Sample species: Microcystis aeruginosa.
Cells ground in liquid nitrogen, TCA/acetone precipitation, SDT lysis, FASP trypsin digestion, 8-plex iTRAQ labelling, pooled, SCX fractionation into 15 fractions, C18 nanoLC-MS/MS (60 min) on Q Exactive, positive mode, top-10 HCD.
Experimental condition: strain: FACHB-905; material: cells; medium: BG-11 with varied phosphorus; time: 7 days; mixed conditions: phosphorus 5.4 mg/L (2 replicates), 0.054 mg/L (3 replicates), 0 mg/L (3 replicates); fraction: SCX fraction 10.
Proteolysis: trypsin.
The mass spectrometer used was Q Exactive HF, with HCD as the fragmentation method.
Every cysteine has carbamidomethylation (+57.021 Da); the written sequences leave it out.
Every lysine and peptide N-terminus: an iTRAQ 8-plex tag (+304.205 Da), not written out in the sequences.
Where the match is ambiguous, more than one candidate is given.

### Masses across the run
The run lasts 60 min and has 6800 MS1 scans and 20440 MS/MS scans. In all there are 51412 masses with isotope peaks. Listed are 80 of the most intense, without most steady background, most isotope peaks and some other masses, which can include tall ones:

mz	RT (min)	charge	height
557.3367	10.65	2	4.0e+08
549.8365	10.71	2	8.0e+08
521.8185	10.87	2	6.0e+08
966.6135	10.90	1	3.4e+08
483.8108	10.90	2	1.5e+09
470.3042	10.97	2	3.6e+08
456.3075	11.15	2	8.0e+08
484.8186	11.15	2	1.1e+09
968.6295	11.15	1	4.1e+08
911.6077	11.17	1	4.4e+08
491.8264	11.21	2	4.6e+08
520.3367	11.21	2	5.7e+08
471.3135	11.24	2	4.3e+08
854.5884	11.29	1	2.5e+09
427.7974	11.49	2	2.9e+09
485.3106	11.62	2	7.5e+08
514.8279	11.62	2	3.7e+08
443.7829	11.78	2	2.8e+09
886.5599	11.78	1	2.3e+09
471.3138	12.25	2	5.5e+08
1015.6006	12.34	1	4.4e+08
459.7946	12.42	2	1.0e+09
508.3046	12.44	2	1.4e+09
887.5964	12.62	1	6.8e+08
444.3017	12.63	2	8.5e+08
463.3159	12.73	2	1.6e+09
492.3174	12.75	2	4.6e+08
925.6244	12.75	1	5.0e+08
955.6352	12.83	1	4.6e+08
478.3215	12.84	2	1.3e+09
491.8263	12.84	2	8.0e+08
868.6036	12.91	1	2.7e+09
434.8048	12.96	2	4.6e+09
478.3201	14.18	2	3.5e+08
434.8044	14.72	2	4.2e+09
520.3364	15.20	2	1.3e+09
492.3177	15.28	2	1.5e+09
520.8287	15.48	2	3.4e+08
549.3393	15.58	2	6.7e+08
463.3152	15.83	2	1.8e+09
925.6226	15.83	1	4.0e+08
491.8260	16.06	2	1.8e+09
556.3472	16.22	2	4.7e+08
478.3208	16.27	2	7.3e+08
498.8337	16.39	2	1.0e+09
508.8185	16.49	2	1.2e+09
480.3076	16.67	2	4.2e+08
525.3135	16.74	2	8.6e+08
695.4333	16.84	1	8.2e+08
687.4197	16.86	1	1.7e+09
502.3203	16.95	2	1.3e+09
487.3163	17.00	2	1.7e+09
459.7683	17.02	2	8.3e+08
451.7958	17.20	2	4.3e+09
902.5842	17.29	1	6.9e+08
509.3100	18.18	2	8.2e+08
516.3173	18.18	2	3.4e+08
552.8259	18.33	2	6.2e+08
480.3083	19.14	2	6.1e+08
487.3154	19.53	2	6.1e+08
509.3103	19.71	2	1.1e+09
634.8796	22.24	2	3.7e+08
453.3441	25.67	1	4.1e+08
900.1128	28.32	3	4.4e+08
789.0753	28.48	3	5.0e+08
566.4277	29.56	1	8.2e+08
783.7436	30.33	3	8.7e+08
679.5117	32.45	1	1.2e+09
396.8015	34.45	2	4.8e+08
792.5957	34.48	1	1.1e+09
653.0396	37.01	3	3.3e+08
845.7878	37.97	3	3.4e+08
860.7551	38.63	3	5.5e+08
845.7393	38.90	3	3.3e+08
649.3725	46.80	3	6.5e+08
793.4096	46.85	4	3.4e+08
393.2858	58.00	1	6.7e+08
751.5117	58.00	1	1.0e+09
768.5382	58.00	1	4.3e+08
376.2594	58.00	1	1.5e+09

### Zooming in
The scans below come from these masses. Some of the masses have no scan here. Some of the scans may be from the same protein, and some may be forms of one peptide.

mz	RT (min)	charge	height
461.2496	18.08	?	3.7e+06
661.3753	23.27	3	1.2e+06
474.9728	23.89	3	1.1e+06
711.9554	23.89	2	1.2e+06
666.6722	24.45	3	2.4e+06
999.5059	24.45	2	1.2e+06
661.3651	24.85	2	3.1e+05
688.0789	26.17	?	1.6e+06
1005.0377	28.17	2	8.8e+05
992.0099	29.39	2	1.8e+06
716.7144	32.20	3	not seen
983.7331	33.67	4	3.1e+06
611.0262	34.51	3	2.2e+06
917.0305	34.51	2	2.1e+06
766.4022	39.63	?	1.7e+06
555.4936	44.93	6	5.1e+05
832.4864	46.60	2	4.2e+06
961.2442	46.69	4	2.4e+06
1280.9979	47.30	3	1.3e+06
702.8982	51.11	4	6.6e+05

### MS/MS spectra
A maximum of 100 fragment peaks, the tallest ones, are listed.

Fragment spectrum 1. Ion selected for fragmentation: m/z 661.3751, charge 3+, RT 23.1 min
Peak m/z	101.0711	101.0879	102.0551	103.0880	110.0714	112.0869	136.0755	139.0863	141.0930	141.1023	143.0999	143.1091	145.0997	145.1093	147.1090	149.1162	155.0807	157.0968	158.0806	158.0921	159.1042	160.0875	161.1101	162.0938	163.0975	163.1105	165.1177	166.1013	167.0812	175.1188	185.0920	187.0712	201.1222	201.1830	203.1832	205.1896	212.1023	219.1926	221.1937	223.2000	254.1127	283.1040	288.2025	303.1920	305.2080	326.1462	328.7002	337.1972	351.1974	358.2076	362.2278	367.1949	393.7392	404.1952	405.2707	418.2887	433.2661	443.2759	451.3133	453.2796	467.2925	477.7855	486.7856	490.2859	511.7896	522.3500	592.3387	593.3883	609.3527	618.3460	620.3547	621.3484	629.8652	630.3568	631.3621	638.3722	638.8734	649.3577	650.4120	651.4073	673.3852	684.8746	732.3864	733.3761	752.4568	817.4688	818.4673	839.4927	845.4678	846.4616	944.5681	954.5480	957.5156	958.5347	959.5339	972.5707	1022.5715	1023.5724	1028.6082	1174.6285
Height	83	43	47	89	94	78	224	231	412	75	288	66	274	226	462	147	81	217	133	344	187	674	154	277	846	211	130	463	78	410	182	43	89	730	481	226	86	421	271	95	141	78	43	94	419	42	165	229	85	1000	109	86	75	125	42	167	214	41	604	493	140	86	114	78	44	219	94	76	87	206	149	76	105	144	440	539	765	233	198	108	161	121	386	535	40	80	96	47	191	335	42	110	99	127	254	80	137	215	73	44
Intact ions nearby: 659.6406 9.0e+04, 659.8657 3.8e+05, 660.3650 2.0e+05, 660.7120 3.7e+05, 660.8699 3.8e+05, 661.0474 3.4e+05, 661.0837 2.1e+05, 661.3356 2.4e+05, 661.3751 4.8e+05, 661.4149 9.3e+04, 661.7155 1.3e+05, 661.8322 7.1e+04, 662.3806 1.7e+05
Likeliest peptide: GAGQN(deam)IIPSSTGAAK isolated at M+1, 50%
Fragment assignments: 451.3133 (y1+) | 733.3761 (b5+) | 305.2080 (whole tag) | 846.4616 (b6+) | 959.5339 (b7+) | 522.3500 (y2+) | 1023.5724 (y8+ isotope) | 433.2661 (b2+) | 618.3460 (b4+) | 650.4120 (y4+) | 673.3852 (y11-H2O++) | 1022.5715 (y8+) | 362.2278 (b1+) | 101.0711 (imm. Q) | 490.2859 (b3+) | 593.3883 (y3+) | 511.7896 (y8++) | 405.2707 (a2+)

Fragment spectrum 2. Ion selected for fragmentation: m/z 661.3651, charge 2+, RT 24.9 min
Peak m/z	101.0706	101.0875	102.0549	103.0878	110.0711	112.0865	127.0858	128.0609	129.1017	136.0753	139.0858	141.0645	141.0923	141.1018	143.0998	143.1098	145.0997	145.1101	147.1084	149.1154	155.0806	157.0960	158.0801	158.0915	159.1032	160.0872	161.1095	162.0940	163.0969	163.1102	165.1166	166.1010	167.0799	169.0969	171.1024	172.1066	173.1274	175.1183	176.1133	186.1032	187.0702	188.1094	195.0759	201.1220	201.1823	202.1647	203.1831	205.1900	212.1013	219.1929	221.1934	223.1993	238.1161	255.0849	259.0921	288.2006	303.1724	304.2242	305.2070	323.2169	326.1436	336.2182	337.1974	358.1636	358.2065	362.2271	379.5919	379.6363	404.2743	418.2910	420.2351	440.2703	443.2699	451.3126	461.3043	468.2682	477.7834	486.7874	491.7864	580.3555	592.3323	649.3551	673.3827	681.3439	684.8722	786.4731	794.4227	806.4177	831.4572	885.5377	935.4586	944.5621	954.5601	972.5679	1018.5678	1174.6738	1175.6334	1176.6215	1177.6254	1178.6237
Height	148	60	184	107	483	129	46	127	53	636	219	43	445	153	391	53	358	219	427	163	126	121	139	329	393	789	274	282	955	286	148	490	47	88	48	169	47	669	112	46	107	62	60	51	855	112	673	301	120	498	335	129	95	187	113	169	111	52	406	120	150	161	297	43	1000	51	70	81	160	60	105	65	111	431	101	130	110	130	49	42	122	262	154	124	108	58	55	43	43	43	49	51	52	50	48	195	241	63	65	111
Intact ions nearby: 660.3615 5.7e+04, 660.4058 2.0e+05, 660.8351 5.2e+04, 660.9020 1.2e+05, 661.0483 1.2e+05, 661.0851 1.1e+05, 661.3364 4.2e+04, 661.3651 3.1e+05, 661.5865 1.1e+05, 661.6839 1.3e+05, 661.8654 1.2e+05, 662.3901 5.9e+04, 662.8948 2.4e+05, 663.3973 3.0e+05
Likeliest peptide: GESVEEIVR, 90%
Fragment assignments: 175.1183 (y1+) | 158.0915 (y1-NH3+) | 102.0549 (imm. E) | 112.0865 (imm. R-NH3) | 935.4586 (b6+) | 806.4177 (b5+) | 831.4572 (y7+)

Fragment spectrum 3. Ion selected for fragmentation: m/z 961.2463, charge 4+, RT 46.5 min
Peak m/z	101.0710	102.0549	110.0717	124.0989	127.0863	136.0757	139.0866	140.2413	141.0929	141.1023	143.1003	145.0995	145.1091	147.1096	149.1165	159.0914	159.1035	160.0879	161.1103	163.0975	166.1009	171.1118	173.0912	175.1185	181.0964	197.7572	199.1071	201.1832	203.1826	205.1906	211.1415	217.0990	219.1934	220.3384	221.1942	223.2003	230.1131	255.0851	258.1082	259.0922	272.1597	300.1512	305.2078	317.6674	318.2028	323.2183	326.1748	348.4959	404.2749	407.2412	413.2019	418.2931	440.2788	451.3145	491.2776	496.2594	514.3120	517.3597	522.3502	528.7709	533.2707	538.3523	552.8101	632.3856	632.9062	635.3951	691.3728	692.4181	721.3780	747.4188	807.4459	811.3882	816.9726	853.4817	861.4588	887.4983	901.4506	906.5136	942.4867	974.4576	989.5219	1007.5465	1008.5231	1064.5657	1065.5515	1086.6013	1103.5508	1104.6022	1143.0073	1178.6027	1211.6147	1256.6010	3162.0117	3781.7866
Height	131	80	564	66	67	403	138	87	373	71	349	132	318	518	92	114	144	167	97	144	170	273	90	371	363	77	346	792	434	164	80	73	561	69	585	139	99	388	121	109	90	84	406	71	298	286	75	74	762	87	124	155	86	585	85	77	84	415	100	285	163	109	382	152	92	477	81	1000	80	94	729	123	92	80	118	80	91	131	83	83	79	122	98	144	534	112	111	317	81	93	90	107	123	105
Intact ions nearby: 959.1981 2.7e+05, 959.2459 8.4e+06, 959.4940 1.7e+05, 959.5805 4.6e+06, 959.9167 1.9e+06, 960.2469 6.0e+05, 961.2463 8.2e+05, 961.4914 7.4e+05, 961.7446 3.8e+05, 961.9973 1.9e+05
Likeliest peptide: VIN(deam)DNFGLAEGLMTTVHSMTATQPTVDGPSK isolated at M+1, 90%
Fragment assignments: 692.4181 (y4+) | 404.2749 (b1+) | 807.4459 (y5+) | 451.3145 (y1+) | 110.0717 (imm. H) | 1065.5515 (b7+) | 635.3951 (y3+) | 517.3597 (b2+) | 305.2078 (whole tag) | 552.8101 (y8++) | 1104.6022 (y8+) | 318.2028 (y3++) | 632.3856 (b3+) | 906.5136 (y6+) | 101.0710 (imm. Q) | 413.2019 (int(PTVD)) | 1007.5465 (y7+) | 258.1082 (int(AEG)) | 861.4588 (b5+) | 1086.6013 (y8-H2O+) | 538.3523 (y2+) | 1008.5231 (b6+) | 747.4188 (b4+) | 300.1512 (int(EGL)) | 721.3780 (y18+++) | 102.0549 (imm. E)

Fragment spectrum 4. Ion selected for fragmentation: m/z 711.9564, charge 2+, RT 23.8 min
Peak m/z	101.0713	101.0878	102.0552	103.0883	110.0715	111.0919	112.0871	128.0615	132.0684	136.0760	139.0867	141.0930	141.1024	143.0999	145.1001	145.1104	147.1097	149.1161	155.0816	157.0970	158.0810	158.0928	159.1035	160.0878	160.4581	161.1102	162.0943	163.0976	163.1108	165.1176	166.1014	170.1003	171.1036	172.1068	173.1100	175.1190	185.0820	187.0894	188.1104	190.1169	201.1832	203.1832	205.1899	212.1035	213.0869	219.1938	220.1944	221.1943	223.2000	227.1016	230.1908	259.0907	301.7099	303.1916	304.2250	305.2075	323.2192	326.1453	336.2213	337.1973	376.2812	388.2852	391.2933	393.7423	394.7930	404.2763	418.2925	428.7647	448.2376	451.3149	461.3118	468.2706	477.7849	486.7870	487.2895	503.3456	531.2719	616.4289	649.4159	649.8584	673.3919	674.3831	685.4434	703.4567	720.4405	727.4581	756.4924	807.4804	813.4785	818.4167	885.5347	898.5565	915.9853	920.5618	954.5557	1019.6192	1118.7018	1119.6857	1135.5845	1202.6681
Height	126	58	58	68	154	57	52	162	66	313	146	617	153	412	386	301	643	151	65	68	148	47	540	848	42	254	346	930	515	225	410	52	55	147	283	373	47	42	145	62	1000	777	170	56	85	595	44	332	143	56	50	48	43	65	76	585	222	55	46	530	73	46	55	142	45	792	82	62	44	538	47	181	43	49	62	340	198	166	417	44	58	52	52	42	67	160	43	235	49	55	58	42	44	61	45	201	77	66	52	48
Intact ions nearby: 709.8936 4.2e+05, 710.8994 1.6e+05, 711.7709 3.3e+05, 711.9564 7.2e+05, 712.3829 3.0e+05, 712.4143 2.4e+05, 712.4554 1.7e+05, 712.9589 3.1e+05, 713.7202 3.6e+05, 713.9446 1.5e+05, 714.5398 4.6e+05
Likeliest peptide: VVISAPTK, 90%
Fragment assignments: 404.2763 (b1+) | 305.2075 (whole tag) | 451.3149 (y1+) | 649.4159 (y3+) | 503.3456 (b2+) | 807.4804 (y5+) | 1019.6192 (y7+) | 616.4289 (b3+) | 376.2812 (a1+) | 720.4405 (y4+) | 920.5618 (y6+) | 685.4434 (b4-H2O+) | 756.4924 (b5-H2O+) | 703.4567 (b4+)

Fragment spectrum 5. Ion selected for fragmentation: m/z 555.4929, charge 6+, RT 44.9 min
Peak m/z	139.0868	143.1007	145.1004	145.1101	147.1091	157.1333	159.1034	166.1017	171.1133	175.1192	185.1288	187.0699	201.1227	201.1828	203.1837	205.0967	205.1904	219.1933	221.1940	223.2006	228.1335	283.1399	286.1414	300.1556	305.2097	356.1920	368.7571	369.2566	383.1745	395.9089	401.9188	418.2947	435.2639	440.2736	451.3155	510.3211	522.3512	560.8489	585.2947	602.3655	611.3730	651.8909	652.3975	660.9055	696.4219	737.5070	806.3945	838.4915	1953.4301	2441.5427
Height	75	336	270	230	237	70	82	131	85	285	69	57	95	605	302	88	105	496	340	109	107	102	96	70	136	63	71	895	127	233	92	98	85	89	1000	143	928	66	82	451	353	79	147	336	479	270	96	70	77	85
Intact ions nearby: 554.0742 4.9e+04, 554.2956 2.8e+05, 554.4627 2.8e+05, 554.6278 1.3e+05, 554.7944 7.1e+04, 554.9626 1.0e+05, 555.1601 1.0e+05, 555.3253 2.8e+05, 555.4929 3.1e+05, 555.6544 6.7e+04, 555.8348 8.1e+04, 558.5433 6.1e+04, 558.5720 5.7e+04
Likeliest peptide: KPANTTVAVQGFGN(deam)AGAVVADLLAK isolated at M+2, 70%; alternatively KPANTTVAVQGFGNAGAVVADLLAK isolated at M+3, 20%
A deamidated peptide is hard to tell from a heavier isotope of the unmodified one.
Fragment assignments (best match): 451.3155 (y1+) | 522.3512 (y2+) | 369.2566 (b1++) | 696.4219 (b8++) | 602.3655 (b6-H2O++) | 611.3730 (b6++) | 660.9055 (b7++) | 737.5070 (b1+) | 652.3975 (b7-NH3++) | 510.3211 (b4++) | 305.2097 (whole tag) | 228.1335 (int(VQ)) | 283.1399 (int(PAN)) | 201.1227 (int(TV)) | 205.0967 (int(GF)) | 171.1133 (int(VA)) | 651.8909 (b7-H2O++) | 157.1333 (int(LA-CO)) | 838.4915 (b11++) | 300.1556 (int(ADL)) | 185.1288 (int(LA)) | 560.8489 (b5++) | 356.1920 (int(AVQG)) | 187.0699 (int(N(deam)A))

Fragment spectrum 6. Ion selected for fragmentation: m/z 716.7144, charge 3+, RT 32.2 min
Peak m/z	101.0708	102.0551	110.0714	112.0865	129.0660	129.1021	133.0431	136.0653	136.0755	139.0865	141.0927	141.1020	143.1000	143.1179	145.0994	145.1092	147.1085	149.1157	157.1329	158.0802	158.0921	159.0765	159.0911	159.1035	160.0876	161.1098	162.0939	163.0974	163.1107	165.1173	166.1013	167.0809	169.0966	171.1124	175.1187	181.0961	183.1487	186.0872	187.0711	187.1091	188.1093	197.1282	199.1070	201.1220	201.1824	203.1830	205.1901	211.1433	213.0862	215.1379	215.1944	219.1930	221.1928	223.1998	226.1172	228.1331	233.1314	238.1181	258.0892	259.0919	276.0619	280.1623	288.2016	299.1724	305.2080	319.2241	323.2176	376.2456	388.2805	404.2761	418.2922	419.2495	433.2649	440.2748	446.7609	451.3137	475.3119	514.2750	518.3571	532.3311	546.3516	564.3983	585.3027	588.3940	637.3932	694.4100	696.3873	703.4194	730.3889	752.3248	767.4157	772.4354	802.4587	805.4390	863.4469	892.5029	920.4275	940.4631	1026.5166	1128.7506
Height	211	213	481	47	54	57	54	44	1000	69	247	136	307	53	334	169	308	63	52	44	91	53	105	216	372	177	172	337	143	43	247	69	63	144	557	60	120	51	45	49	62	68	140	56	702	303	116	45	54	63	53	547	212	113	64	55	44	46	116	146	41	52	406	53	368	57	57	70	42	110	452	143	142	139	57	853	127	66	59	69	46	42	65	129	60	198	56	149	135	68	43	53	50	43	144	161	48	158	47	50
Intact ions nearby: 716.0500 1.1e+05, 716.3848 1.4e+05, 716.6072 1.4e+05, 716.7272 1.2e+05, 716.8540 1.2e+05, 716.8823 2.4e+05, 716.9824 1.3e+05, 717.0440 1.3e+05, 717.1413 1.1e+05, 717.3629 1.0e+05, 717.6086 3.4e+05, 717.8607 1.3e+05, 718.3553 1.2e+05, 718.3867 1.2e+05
Likeliest peptide: LGIDCYETPTGWK, 99%
Fragment assignments: 136.0755 (imm. Y) | 451.3137 (y1+) | 418.2922 (b1+) | 305.2080 (whole tag) | 102.0551 (imm. E) | 694.4100 (y3+) | 892.5029 (y5+) | 703.4194 (b4+) | 863.4469 (b5+) | 588.3940 (b3+) | 475.3119 (b2+) | 159.0911 (imm. W) | 637.3932 (y2+) | 446.7609 (y5++) | 133.0431 (imm. C(cam)) | 1026.5166 (b6+)

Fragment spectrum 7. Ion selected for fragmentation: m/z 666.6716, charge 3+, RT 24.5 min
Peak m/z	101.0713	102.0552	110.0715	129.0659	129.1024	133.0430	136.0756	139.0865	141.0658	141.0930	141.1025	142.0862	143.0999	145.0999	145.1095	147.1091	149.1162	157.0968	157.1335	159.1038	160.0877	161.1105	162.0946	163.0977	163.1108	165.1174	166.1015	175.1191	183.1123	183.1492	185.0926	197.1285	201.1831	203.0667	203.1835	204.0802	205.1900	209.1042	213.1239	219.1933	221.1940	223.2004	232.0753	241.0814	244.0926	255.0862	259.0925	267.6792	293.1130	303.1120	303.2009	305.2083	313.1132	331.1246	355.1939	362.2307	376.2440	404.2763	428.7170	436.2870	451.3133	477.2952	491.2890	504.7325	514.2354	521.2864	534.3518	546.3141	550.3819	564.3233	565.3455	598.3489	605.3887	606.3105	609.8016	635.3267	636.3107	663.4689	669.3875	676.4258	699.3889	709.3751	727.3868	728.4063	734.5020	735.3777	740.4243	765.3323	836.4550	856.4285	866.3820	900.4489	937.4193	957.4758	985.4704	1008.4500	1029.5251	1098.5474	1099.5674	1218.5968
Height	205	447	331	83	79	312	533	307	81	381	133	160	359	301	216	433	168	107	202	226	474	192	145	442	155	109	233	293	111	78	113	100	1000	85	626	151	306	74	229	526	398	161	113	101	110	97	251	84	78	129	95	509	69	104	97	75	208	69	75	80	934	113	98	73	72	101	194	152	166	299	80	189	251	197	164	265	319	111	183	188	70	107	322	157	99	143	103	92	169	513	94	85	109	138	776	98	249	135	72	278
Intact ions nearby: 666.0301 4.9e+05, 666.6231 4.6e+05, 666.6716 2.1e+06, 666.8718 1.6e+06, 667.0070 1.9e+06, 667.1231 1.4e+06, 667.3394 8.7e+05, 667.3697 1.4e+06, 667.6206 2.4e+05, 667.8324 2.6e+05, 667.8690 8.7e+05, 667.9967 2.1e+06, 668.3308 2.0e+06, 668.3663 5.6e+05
Likeliest peptide: ATSYEEICAAM(ox)K, 99%
Fragment assignments: 451.3133 (y1+) | 985.4704 (b6+) | 136.0756 (imm. Y) | 856.4285 (b5+) | 305.2083 (whole tag) | 102.0552 (imm. E) | 727.3868 (b4+) | 636.3107 (y8++) | 133.0430 (imm. C(cam)) | 564.3233 (b3+) | 605.3887 (y3-CH4SO+) | 376.2440 (b1+) | 534.3518 (y2-CH4SO+) | 598.3489 (y2+) | 676.4258 (y4-CH4SO+) | 669.3875 (y3+) | 836.4550 (y5-CH4SO+) | 546.3141 (b3-H2O+) | 957.4758 (a6+) | 1098.5474 (b7+) | 303.1120 (int(CAA)) | 477.2952 (b2+) | 709.3751 (b4-H2O+) | 740.4243 (y4+) | 900.4489 (y5+) | 699.3889 (a4+)

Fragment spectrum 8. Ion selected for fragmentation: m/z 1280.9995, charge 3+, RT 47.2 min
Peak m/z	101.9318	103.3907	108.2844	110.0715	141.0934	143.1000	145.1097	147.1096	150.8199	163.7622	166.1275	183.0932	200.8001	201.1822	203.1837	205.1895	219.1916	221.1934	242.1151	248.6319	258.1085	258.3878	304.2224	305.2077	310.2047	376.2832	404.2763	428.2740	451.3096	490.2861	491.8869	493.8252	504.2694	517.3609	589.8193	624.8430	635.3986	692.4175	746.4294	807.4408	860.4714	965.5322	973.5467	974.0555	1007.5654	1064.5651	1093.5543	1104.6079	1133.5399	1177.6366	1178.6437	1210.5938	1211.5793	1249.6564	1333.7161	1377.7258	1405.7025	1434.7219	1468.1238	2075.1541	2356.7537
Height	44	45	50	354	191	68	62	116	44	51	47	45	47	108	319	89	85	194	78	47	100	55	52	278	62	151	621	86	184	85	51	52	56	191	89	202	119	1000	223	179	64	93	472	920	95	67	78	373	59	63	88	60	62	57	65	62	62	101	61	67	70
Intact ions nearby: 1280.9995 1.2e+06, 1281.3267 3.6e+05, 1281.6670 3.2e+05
Likeliest peptide: VINDNFGLAEGLMTTVHSMTATQPTVDGPSK isolated at M+1, 90%
Fragment assignments: 692.4175 (y4+) | 404.2763 (b1+) | 1104.6079 (y8+) | 110.0715 (imm. H) | 305.2077 (whole tag) | 746.4294 (b4+) | 517.3609 (b2+) | 451.3096 (y1+) | 807.4408 (y5+) | 376.2832 (a1+) | 635.3986 (y3+) | 1434.7219 (b11+) | 258.1085 (int(AEG)) | 1007.5654 (y7+) | 1178.6437 (b8+ isotope) | 1093.5543 (b18-H2O++) | 1064.5651 (b7+) | 1333.7161 (y10+) | 860.4714 (b5+) | 1177.6366 (b8+) | 1377.7258 (b10+)

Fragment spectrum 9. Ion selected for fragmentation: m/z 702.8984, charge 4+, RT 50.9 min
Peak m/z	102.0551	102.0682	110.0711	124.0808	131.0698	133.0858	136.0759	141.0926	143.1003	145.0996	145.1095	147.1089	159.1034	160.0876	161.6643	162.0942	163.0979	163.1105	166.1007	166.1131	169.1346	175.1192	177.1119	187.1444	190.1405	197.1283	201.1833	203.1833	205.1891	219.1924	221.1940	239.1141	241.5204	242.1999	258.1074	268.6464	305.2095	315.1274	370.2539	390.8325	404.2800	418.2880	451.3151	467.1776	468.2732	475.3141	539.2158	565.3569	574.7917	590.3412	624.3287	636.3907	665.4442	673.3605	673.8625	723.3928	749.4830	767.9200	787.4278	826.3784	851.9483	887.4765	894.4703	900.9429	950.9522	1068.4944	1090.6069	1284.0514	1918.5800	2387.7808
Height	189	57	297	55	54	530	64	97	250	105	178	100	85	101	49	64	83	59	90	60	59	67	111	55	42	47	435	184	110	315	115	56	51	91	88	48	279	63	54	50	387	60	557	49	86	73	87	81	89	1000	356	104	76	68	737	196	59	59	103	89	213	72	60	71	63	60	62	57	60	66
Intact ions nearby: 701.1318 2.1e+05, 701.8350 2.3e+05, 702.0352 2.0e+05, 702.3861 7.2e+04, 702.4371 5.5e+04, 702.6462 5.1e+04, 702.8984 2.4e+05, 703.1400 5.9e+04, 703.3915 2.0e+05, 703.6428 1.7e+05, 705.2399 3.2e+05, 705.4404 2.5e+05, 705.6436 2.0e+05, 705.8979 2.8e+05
Likeliest peptide: N(deam)GRLDSAEVVVQEALTALANK isolated at M+1, 80%
Fragment assignments: 673.8625 (b10++) | 451.3151 (y1+) | 624.3287 (b9++) | 305.2095 (whole tag) | 851.9483 (b13++) | 723.3928 (b11++) | 102.0551 (imm. E) | 636.3907 (y3+) | 787.4278 (b12++) | 574.7917 (b8++) | 565.3569 (y2+) | 887.4765 (b14++) | 749.4830 (y4+)

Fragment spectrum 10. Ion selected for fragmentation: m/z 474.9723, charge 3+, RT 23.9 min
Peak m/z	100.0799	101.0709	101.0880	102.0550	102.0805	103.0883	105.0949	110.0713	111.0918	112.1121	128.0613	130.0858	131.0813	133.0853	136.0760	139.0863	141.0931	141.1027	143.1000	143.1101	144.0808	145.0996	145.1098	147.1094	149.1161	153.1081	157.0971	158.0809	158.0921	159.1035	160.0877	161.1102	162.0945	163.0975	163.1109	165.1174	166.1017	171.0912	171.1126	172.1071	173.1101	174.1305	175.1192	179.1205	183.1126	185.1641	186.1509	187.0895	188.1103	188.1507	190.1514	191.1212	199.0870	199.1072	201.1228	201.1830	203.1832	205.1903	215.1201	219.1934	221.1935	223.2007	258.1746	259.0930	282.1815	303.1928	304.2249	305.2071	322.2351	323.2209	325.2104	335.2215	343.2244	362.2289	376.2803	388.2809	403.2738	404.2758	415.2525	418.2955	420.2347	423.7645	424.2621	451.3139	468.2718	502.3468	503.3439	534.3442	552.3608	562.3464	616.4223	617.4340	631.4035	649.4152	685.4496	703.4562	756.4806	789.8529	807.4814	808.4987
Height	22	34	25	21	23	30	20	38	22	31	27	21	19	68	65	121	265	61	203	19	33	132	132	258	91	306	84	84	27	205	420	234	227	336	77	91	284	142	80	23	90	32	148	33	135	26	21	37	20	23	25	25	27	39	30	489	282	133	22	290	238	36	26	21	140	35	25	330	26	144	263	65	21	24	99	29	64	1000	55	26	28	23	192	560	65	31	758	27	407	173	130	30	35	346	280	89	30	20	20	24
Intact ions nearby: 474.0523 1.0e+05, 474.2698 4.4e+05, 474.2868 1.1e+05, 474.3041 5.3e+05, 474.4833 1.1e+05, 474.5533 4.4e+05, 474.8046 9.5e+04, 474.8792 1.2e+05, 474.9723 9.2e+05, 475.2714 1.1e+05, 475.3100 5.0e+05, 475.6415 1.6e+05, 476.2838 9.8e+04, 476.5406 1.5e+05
Same neutral mass as scan 4, in a different charge state and at about the same time. Shared peaks include scan 4's b1+, b2+, b3+, b4+, y1+, y3+ and y5+.
Likeliest peptide: VVISAPTK, 99%
Fragment assignments: 404.2758 (b1+) | 503.3439 (b2+) | 451.3139 (y1+) | 552.3608 (y2+) | 649.4152 (y3+) | 305.2071 (whole tag) | 685.4496 (b4-H2O+) | 325.2104 (y3++) | 616.4223 (b3+) | 376.2803 (a1+) | 703.4562 (b4+) | 631.4035 (y3-H2O+) | 756.4806 (b5-H2O+) | 534.3442 (y2-H2O+) | 807.4814 (y5+)

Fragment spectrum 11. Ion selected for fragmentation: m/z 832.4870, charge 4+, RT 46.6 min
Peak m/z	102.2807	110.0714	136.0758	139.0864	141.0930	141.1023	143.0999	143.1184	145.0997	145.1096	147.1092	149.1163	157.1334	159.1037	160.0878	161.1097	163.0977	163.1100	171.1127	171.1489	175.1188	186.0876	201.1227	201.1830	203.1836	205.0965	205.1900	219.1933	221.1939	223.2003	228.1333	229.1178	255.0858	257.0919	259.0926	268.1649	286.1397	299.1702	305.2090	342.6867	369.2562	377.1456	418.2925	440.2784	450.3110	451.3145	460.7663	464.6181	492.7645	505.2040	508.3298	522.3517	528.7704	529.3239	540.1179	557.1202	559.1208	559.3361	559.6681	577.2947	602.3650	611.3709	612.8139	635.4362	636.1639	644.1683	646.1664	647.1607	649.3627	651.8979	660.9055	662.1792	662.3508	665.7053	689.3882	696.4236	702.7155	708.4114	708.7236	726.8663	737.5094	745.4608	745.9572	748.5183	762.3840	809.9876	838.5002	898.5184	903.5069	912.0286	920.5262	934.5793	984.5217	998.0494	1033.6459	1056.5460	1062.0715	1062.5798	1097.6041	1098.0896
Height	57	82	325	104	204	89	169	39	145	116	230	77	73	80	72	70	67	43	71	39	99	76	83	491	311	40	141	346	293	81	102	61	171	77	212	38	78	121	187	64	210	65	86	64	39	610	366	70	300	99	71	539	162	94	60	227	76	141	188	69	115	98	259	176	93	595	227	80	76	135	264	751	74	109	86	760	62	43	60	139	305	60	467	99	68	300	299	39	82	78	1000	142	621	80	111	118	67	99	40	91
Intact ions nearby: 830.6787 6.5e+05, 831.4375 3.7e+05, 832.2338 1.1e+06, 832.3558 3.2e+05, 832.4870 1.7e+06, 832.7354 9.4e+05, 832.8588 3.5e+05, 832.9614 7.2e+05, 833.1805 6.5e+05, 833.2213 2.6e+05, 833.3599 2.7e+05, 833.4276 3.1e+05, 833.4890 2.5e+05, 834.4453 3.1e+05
Likeliest peptide: KPANTTVAVQGFGN(deam)AGAVVADLLAK isolated at M+1, 90%
Fragment assignments: 696.4236 (b8++) | 451.3145 (y1+) | 522.3517 (y2+) | 745.9572 (b9++) | 737.5094 (b1+) | 809.9876 (b10++) | 838.5002 (b11++) | 660.9055 (b7++) | 369.2562 (b1++) | 305.2090 (whole tag) | 635.4362 (y3+) | 934.5793 (y6+) | 651.8979 (b7-H2O++) | 299.1702 (int(AVQ)) | 602.3650 (b6-H2O++) | 1033.6459 (y7+) | 228.1333 (int(GAV)) | 1062.5798 (b16++ isotope) | 748.5183 (y4+) | 611.3709 (b6++) | 903.5069 (b12-NH3++) | 998.0494 (b14++) | 912.0286 (b12++) | 286.1397 (int(VAD)) | 508.3298 (y7-H2O++) | 1062.0715 (b16++) | 377.1456 (int(GFGN(deam))) | 1097.6041 (b17++)

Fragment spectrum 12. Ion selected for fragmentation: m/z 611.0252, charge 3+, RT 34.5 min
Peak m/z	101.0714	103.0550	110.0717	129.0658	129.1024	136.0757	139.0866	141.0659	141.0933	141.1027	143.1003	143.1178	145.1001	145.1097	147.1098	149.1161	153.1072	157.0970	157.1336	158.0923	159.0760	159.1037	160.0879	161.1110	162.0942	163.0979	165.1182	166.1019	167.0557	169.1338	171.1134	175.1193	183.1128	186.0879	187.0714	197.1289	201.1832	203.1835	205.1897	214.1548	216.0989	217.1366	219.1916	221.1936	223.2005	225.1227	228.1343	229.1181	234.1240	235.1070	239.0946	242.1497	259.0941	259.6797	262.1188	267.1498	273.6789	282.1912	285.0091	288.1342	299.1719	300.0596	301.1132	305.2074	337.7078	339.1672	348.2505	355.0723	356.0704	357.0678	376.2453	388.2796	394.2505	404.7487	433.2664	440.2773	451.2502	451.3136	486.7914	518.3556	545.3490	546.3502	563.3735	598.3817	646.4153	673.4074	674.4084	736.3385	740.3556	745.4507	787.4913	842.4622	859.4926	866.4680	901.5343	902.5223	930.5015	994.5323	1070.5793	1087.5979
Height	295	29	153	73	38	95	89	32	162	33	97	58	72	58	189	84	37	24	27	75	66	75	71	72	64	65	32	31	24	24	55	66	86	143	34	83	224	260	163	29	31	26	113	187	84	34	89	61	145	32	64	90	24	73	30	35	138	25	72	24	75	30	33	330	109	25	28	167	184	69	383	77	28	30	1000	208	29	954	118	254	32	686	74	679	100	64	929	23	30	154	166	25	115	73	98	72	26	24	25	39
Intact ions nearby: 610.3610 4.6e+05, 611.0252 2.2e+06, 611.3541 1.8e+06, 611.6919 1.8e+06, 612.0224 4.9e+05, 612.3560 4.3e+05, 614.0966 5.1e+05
Likeliest peptide: AGIQLNANFFK, 99%
Fragment assignments: 433.2664 (b2+) | 451.3136 (y1+) | 674.4084 (b4+) | 546.3502 (b3+) | 598.3817 (y2+) | 376.2453 (b1+) | 305.2074 (whole tag) | 101.0714 (imm. Q) | 518.3556 (a3+) | 787.4913 (b5+) | 745.4507 (y3+) | 234.1240 (int(NF-CO)) | 859.4926 (y4+) | 646.4153 (a4+) | 901.5343 (b6+) | 242.1497 (int(IQ)) | 228.1343 (int(LN)) | 262.1188 (int(NF)) | 214.1548 (int(IQ-CO)) | 348.2505 (a1+) | 842.4622 (y4-NH3+)

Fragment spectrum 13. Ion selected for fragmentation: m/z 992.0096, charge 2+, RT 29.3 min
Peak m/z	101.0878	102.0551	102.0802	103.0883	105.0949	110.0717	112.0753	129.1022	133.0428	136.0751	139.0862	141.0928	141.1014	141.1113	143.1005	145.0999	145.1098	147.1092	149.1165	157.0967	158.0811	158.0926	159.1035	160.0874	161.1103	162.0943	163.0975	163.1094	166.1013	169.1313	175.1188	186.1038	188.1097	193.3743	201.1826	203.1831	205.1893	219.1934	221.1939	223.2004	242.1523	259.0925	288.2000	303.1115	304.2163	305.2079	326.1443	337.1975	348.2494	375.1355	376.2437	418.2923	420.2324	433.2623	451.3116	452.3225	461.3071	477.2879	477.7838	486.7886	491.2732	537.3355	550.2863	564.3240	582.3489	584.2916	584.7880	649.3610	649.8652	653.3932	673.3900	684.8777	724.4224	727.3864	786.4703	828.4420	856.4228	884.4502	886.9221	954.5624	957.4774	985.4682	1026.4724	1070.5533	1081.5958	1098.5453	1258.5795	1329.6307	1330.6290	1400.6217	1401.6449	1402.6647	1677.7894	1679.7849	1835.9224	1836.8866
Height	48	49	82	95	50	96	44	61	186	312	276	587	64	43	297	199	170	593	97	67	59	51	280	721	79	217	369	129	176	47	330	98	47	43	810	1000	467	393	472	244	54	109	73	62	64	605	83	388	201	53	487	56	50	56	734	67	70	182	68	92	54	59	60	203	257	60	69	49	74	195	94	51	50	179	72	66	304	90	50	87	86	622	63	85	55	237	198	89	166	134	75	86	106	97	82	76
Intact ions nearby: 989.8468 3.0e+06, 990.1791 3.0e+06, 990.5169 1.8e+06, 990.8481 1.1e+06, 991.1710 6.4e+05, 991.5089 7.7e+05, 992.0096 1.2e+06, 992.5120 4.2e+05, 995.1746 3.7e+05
Likeliest peptide: ATSYEEICAAMK isolated at M+1, 99%
Fragment assignments: 451.3116 (y1+) | 985.4682 (b6+) | 305.2079 (whole tag) | 376.2437 (b1+) | 136.0751 (imm. Y) | 856.4228 (b5+) | 582.3489 (y2+) | 1098.5453 (b7+) | 564.3240 (b3+) | 348.2494 (a1+) | 1258.5795 (b8+) | 653.3932 (y3+) | 133.0428 (imm. C(cam)) | 477.2879 (b2+) | 727.3864 (b4+) | 884.4502 (y5+) | 1070.5533 (a7+) | 1401.6449 (y9-NH3+) | 724.4224 (y4+) | 102.0551 (imm. E)

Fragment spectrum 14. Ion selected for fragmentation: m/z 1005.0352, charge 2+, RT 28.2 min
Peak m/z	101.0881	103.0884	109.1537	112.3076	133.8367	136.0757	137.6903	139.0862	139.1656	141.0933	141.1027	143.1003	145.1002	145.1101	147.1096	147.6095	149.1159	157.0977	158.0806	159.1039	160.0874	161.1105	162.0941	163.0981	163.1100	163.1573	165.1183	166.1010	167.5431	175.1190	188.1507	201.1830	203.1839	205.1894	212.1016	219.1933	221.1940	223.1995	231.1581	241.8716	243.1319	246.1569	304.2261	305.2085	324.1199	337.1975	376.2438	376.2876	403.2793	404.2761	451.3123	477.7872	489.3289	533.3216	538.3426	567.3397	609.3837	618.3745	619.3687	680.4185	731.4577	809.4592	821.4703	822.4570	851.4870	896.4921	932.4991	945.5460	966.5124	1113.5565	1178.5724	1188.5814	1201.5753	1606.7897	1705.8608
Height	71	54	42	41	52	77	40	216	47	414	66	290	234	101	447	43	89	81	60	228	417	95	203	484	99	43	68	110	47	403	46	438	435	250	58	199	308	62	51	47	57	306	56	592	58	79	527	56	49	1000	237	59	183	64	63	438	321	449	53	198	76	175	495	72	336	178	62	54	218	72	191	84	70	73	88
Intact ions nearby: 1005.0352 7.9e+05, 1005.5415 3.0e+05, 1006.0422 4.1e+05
Likeliest peptide: VYLESYEPDASK, 99%
Fragment assignments: 404.2761 (b1+) | 305.2085 (whole tag) | 567.3397 (b2+) | 609.3837 (y3+) | 451.3123 (y1+) | 680.4185 (b3+) | 896.4921 (b5+) | 809.4592 (b4+) | 1188.5814 (b7+) | 136.0757 (imm. Y) | 1113.5565 (y7+) | 538.3426 (y2+) | 932.4991 (y6-H2O+) | 376.2876 (a1+)

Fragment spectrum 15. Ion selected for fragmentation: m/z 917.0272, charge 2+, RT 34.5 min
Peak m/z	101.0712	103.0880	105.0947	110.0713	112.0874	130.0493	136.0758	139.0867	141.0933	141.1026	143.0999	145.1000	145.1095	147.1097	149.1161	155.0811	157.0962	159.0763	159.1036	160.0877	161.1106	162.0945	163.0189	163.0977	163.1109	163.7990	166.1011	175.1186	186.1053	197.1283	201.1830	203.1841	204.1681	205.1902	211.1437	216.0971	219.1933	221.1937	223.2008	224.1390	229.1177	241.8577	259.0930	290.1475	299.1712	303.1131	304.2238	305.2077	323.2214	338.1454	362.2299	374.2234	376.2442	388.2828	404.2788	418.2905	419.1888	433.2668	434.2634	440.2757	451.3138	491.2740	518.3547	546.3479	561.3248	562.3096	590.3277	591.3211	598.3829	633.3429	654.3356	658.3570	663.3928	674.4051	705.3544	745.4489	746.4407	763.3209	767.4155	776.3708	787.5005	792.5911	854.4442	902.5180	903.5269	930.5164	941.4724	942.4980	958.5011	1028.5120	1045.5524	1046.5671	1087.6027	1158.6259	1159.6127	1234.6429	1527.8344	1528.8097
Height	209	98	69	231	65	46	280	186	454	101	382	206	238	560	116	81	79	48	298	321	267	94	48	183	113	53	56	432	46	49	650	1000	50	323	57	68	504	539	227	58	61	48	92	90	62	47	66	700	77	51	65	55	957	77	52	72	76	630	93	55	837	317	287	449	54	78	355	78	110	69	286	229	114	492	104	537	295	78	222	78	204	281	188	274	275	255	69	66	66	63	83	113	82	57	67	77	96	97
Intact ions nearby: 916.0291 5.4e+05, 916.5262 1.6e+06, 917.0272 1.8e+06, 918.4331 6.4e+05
Likeliest peptide: AGIQLN(deam)ANFFK isolated at M+1, 90%
Fragment assignments: 376.2442 (b1+) | 451.3138 (y1+) | 305.2077 (whole tag) | 433.2668 (b2+) | 745.4489 (y3+) | 674.4051 (b4+) | 546.3479 (b3+) | 518.3547 (a3+) | 903.5269 (b6+ isotope) | 902.5180 (b6+) | 930.5164 (y5+) | 101.0712 (imm. Q) | 787.5005 (b5+) | 598.3829 (y2+) | 1045.5524 (y6+) | 1087.6027 (b8+) | 1234.6429 (b9+) | 1028.5120 (y6-NH3+) | 299.1712 (int(GIQ)) | 1158.6259 (y7+)

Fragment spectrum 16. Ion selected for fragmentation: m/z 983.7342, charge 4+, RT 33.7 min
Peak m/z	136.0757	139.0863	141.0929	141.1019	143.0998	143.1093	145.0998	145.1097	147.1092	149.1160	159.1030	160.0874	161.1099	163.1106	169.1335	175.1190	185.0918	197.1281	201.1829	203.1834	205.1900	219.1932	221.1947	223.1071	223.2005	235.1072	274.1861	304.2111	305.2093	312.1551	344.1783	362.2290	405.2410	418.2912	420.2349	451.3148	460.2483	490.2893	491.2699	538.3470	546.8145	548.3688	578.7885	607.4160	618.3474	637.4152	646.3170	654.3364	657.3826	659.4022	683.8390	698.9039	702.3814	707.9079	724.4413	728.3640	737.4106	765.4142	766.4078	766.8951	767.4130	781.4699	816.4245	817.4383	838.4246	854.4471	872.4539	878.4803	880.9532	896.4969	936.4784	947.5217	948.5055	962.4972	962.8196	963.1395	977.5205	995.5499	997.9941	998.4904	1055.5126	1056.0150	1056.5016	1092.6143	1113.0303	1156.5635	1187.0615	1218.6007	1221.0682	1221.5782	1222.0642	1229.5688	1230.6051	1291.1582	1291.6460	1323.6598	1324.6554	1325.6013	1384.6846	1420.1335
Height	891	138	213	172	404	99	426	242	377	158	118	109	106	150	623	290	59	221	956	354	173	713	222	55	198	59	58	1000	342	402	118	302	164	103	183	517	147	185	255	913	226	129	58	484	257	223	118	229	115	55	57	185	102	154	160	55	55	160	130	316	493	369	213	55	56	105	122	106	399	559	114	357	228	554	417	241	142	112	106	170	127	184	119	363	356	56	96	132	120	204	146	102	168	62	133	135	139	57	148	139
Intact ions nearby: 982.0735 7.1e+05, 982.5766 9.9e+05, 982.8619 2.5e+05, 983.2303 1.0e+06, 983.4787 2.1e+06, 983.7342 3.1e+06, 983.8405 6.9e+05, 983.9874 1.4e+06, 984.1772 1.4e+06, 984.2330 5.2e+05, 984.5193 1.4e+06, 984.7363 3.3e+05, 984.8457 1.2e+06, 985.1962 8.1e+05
Likeliest peptide: GKQFGN(deam)YEVEYADDFSYTDPVDGSVSK isolated at M+1, 75%; alternatively GKQ(deam)FGNYEVEYADDFSYTDPVDGSVSK isolated at M+1, 15%
Fragment assignments (best match): 538.3470 (y2+) | 136.0757 (imm. Y) | 896.4969 (y6+) | 451.3148 (y1+) | 767.4130 (b8++) | 312.1551 (int(DPV)) | 781.4699 (y5+) | 1092.6143 (y8+) | 305.2093 (whole tag) | 362.2290 (b1+) | 546.8145 (y8++) | 637.4152 (y3+) | 1221.5782 (b16-H2O++) | 1056.0150 (b13++) | 1230.6051 (b16++) | 724.4413 (y4+) | 1222.0642 (b16-NH3++) | 1420.1335 (b19++) | 1291.6460 (y10-NH3+) | 872.4539 (b10-H2O++) | 995.5499 (y7+) | 878.4803 (y6-H2O+) | 1187.0615 (b15++)

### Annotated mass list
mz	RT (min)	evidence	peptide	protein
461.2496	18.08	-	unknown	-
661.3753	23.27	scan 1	GAGQN(deam)IIPSSTGAAK isolated at M+1 (only a guess)	Glyceraldehyde-3-phosphate dehydrogenase (B0JMM6), if the peptide is right
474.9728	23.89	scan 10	VVISAPTK	Glyceraldehyde-3-phosphate dehydrogenase (B0JMM6)
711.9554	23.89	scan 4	VVISAPTK	Glyceraldehyde-3-phosphate dehydrogenase (B0JMM6)
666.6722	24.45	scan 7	ATSYEEICAAM(ox)K	Glyceraldehyde-3-phosphate dehydrogenase (B0JMM6)
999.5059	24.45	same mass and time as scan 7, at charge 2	ATSYEEICAAM(ox)K	Glyceraldehyde-3-phosphate dehydrogenase (B0JMM6)
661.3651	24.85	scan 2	GESVEEIVR	phosphoglucomutase (alpha-D-glucose-1,6-bisphosphate-dependent) (B0JY16)
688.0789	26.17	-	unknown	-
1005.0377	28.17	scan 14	VYLESYEPDASK	phosphoglucomutase (alpha-D-glucose-1,6-bisphosphate-dependent) (B0JY16)
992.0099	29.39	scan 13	ATSYEEICAAMK isolated at M+1	Glyceraldehyde-3-phosphate dehydrogenase (B0JMM6)
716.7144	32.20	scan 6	LGIDCYETPTGWK	phosphoglucomutase (alpha-D-glucose-1,6-bisphosphate-dependent) (B0JY16)
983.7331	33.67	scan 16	GKQFGN(deam)YEVEYADDFSYTDPVDGSVSK isolated at M+1 (uncertain)	phosphoglucomutase (alpha-D-glucose-1,6-bisphosphate-dependent) (B0JY16)
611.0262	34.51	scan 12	AGIQLNANFFK	Glyceraldehyde-3-phosphate dehydrogenase (B0JMM6)
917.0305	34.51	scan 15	AGIQLN(deam)ANFFK isolated at M+1	Glyceraldehyde-3-phosphate dehydrogenase (B0JMM6)
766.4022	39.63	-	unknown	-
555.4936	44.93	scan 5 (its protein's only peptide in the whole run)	KPANTTVAVQGFGN(deam)AGAVVADLLAK isolated at M+2 (uncertain)	gdhA (rests on one peptide)
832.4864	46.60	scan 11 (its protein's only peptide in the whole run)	KPANTTVAVQGFGN(deam)AGAVVADLLAK isolated at M+1	gdhA (rests on one peptide)
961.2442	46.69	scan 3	VIN(deam)DNFGLAEGLMTTVHSMTATQPTVDGPSK isolated at M+1	Glyceraldehyde-3-phosphate dehydrogenase (B0JMM6)
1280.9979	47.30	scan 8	VINDNFGLAEGLMTTVHSMTATQPTVDGPSK isolated at M+1	Glyceraldehyde-3-phosphate dehydrogenase (B0JMM6)
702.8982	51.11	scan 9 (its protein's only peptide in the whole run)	N(deam)GRLDSAEVVVQEALTALANK isolated at M+1 (uncertain)	Short-chain dehydrogenase/reductase (B0JJD3), if the peptide is right (rests on one peptide)

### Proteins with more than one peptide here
- Scans 2, 6, 14 and 16: 4 peptides of phosphoglucomutase (alpha-D-glucose-1,6-bisphosphate-dependent) (MAE_52320, B0JY16). These scans cover residues 336-348, 394-402, 442-468 and 498-509 of its 544 residues.
- Scans 3, 4, 7, 8, 10, 12, 13 and 15: 4 peptides of Glyceraldehyde-3-phosphate dehydrogenase (MAE_34890, B0JMM6). These scans cover residues 118-125, 166-196, 255-266 and 302-312 of its 344 residues. Scan 1 may belong here too.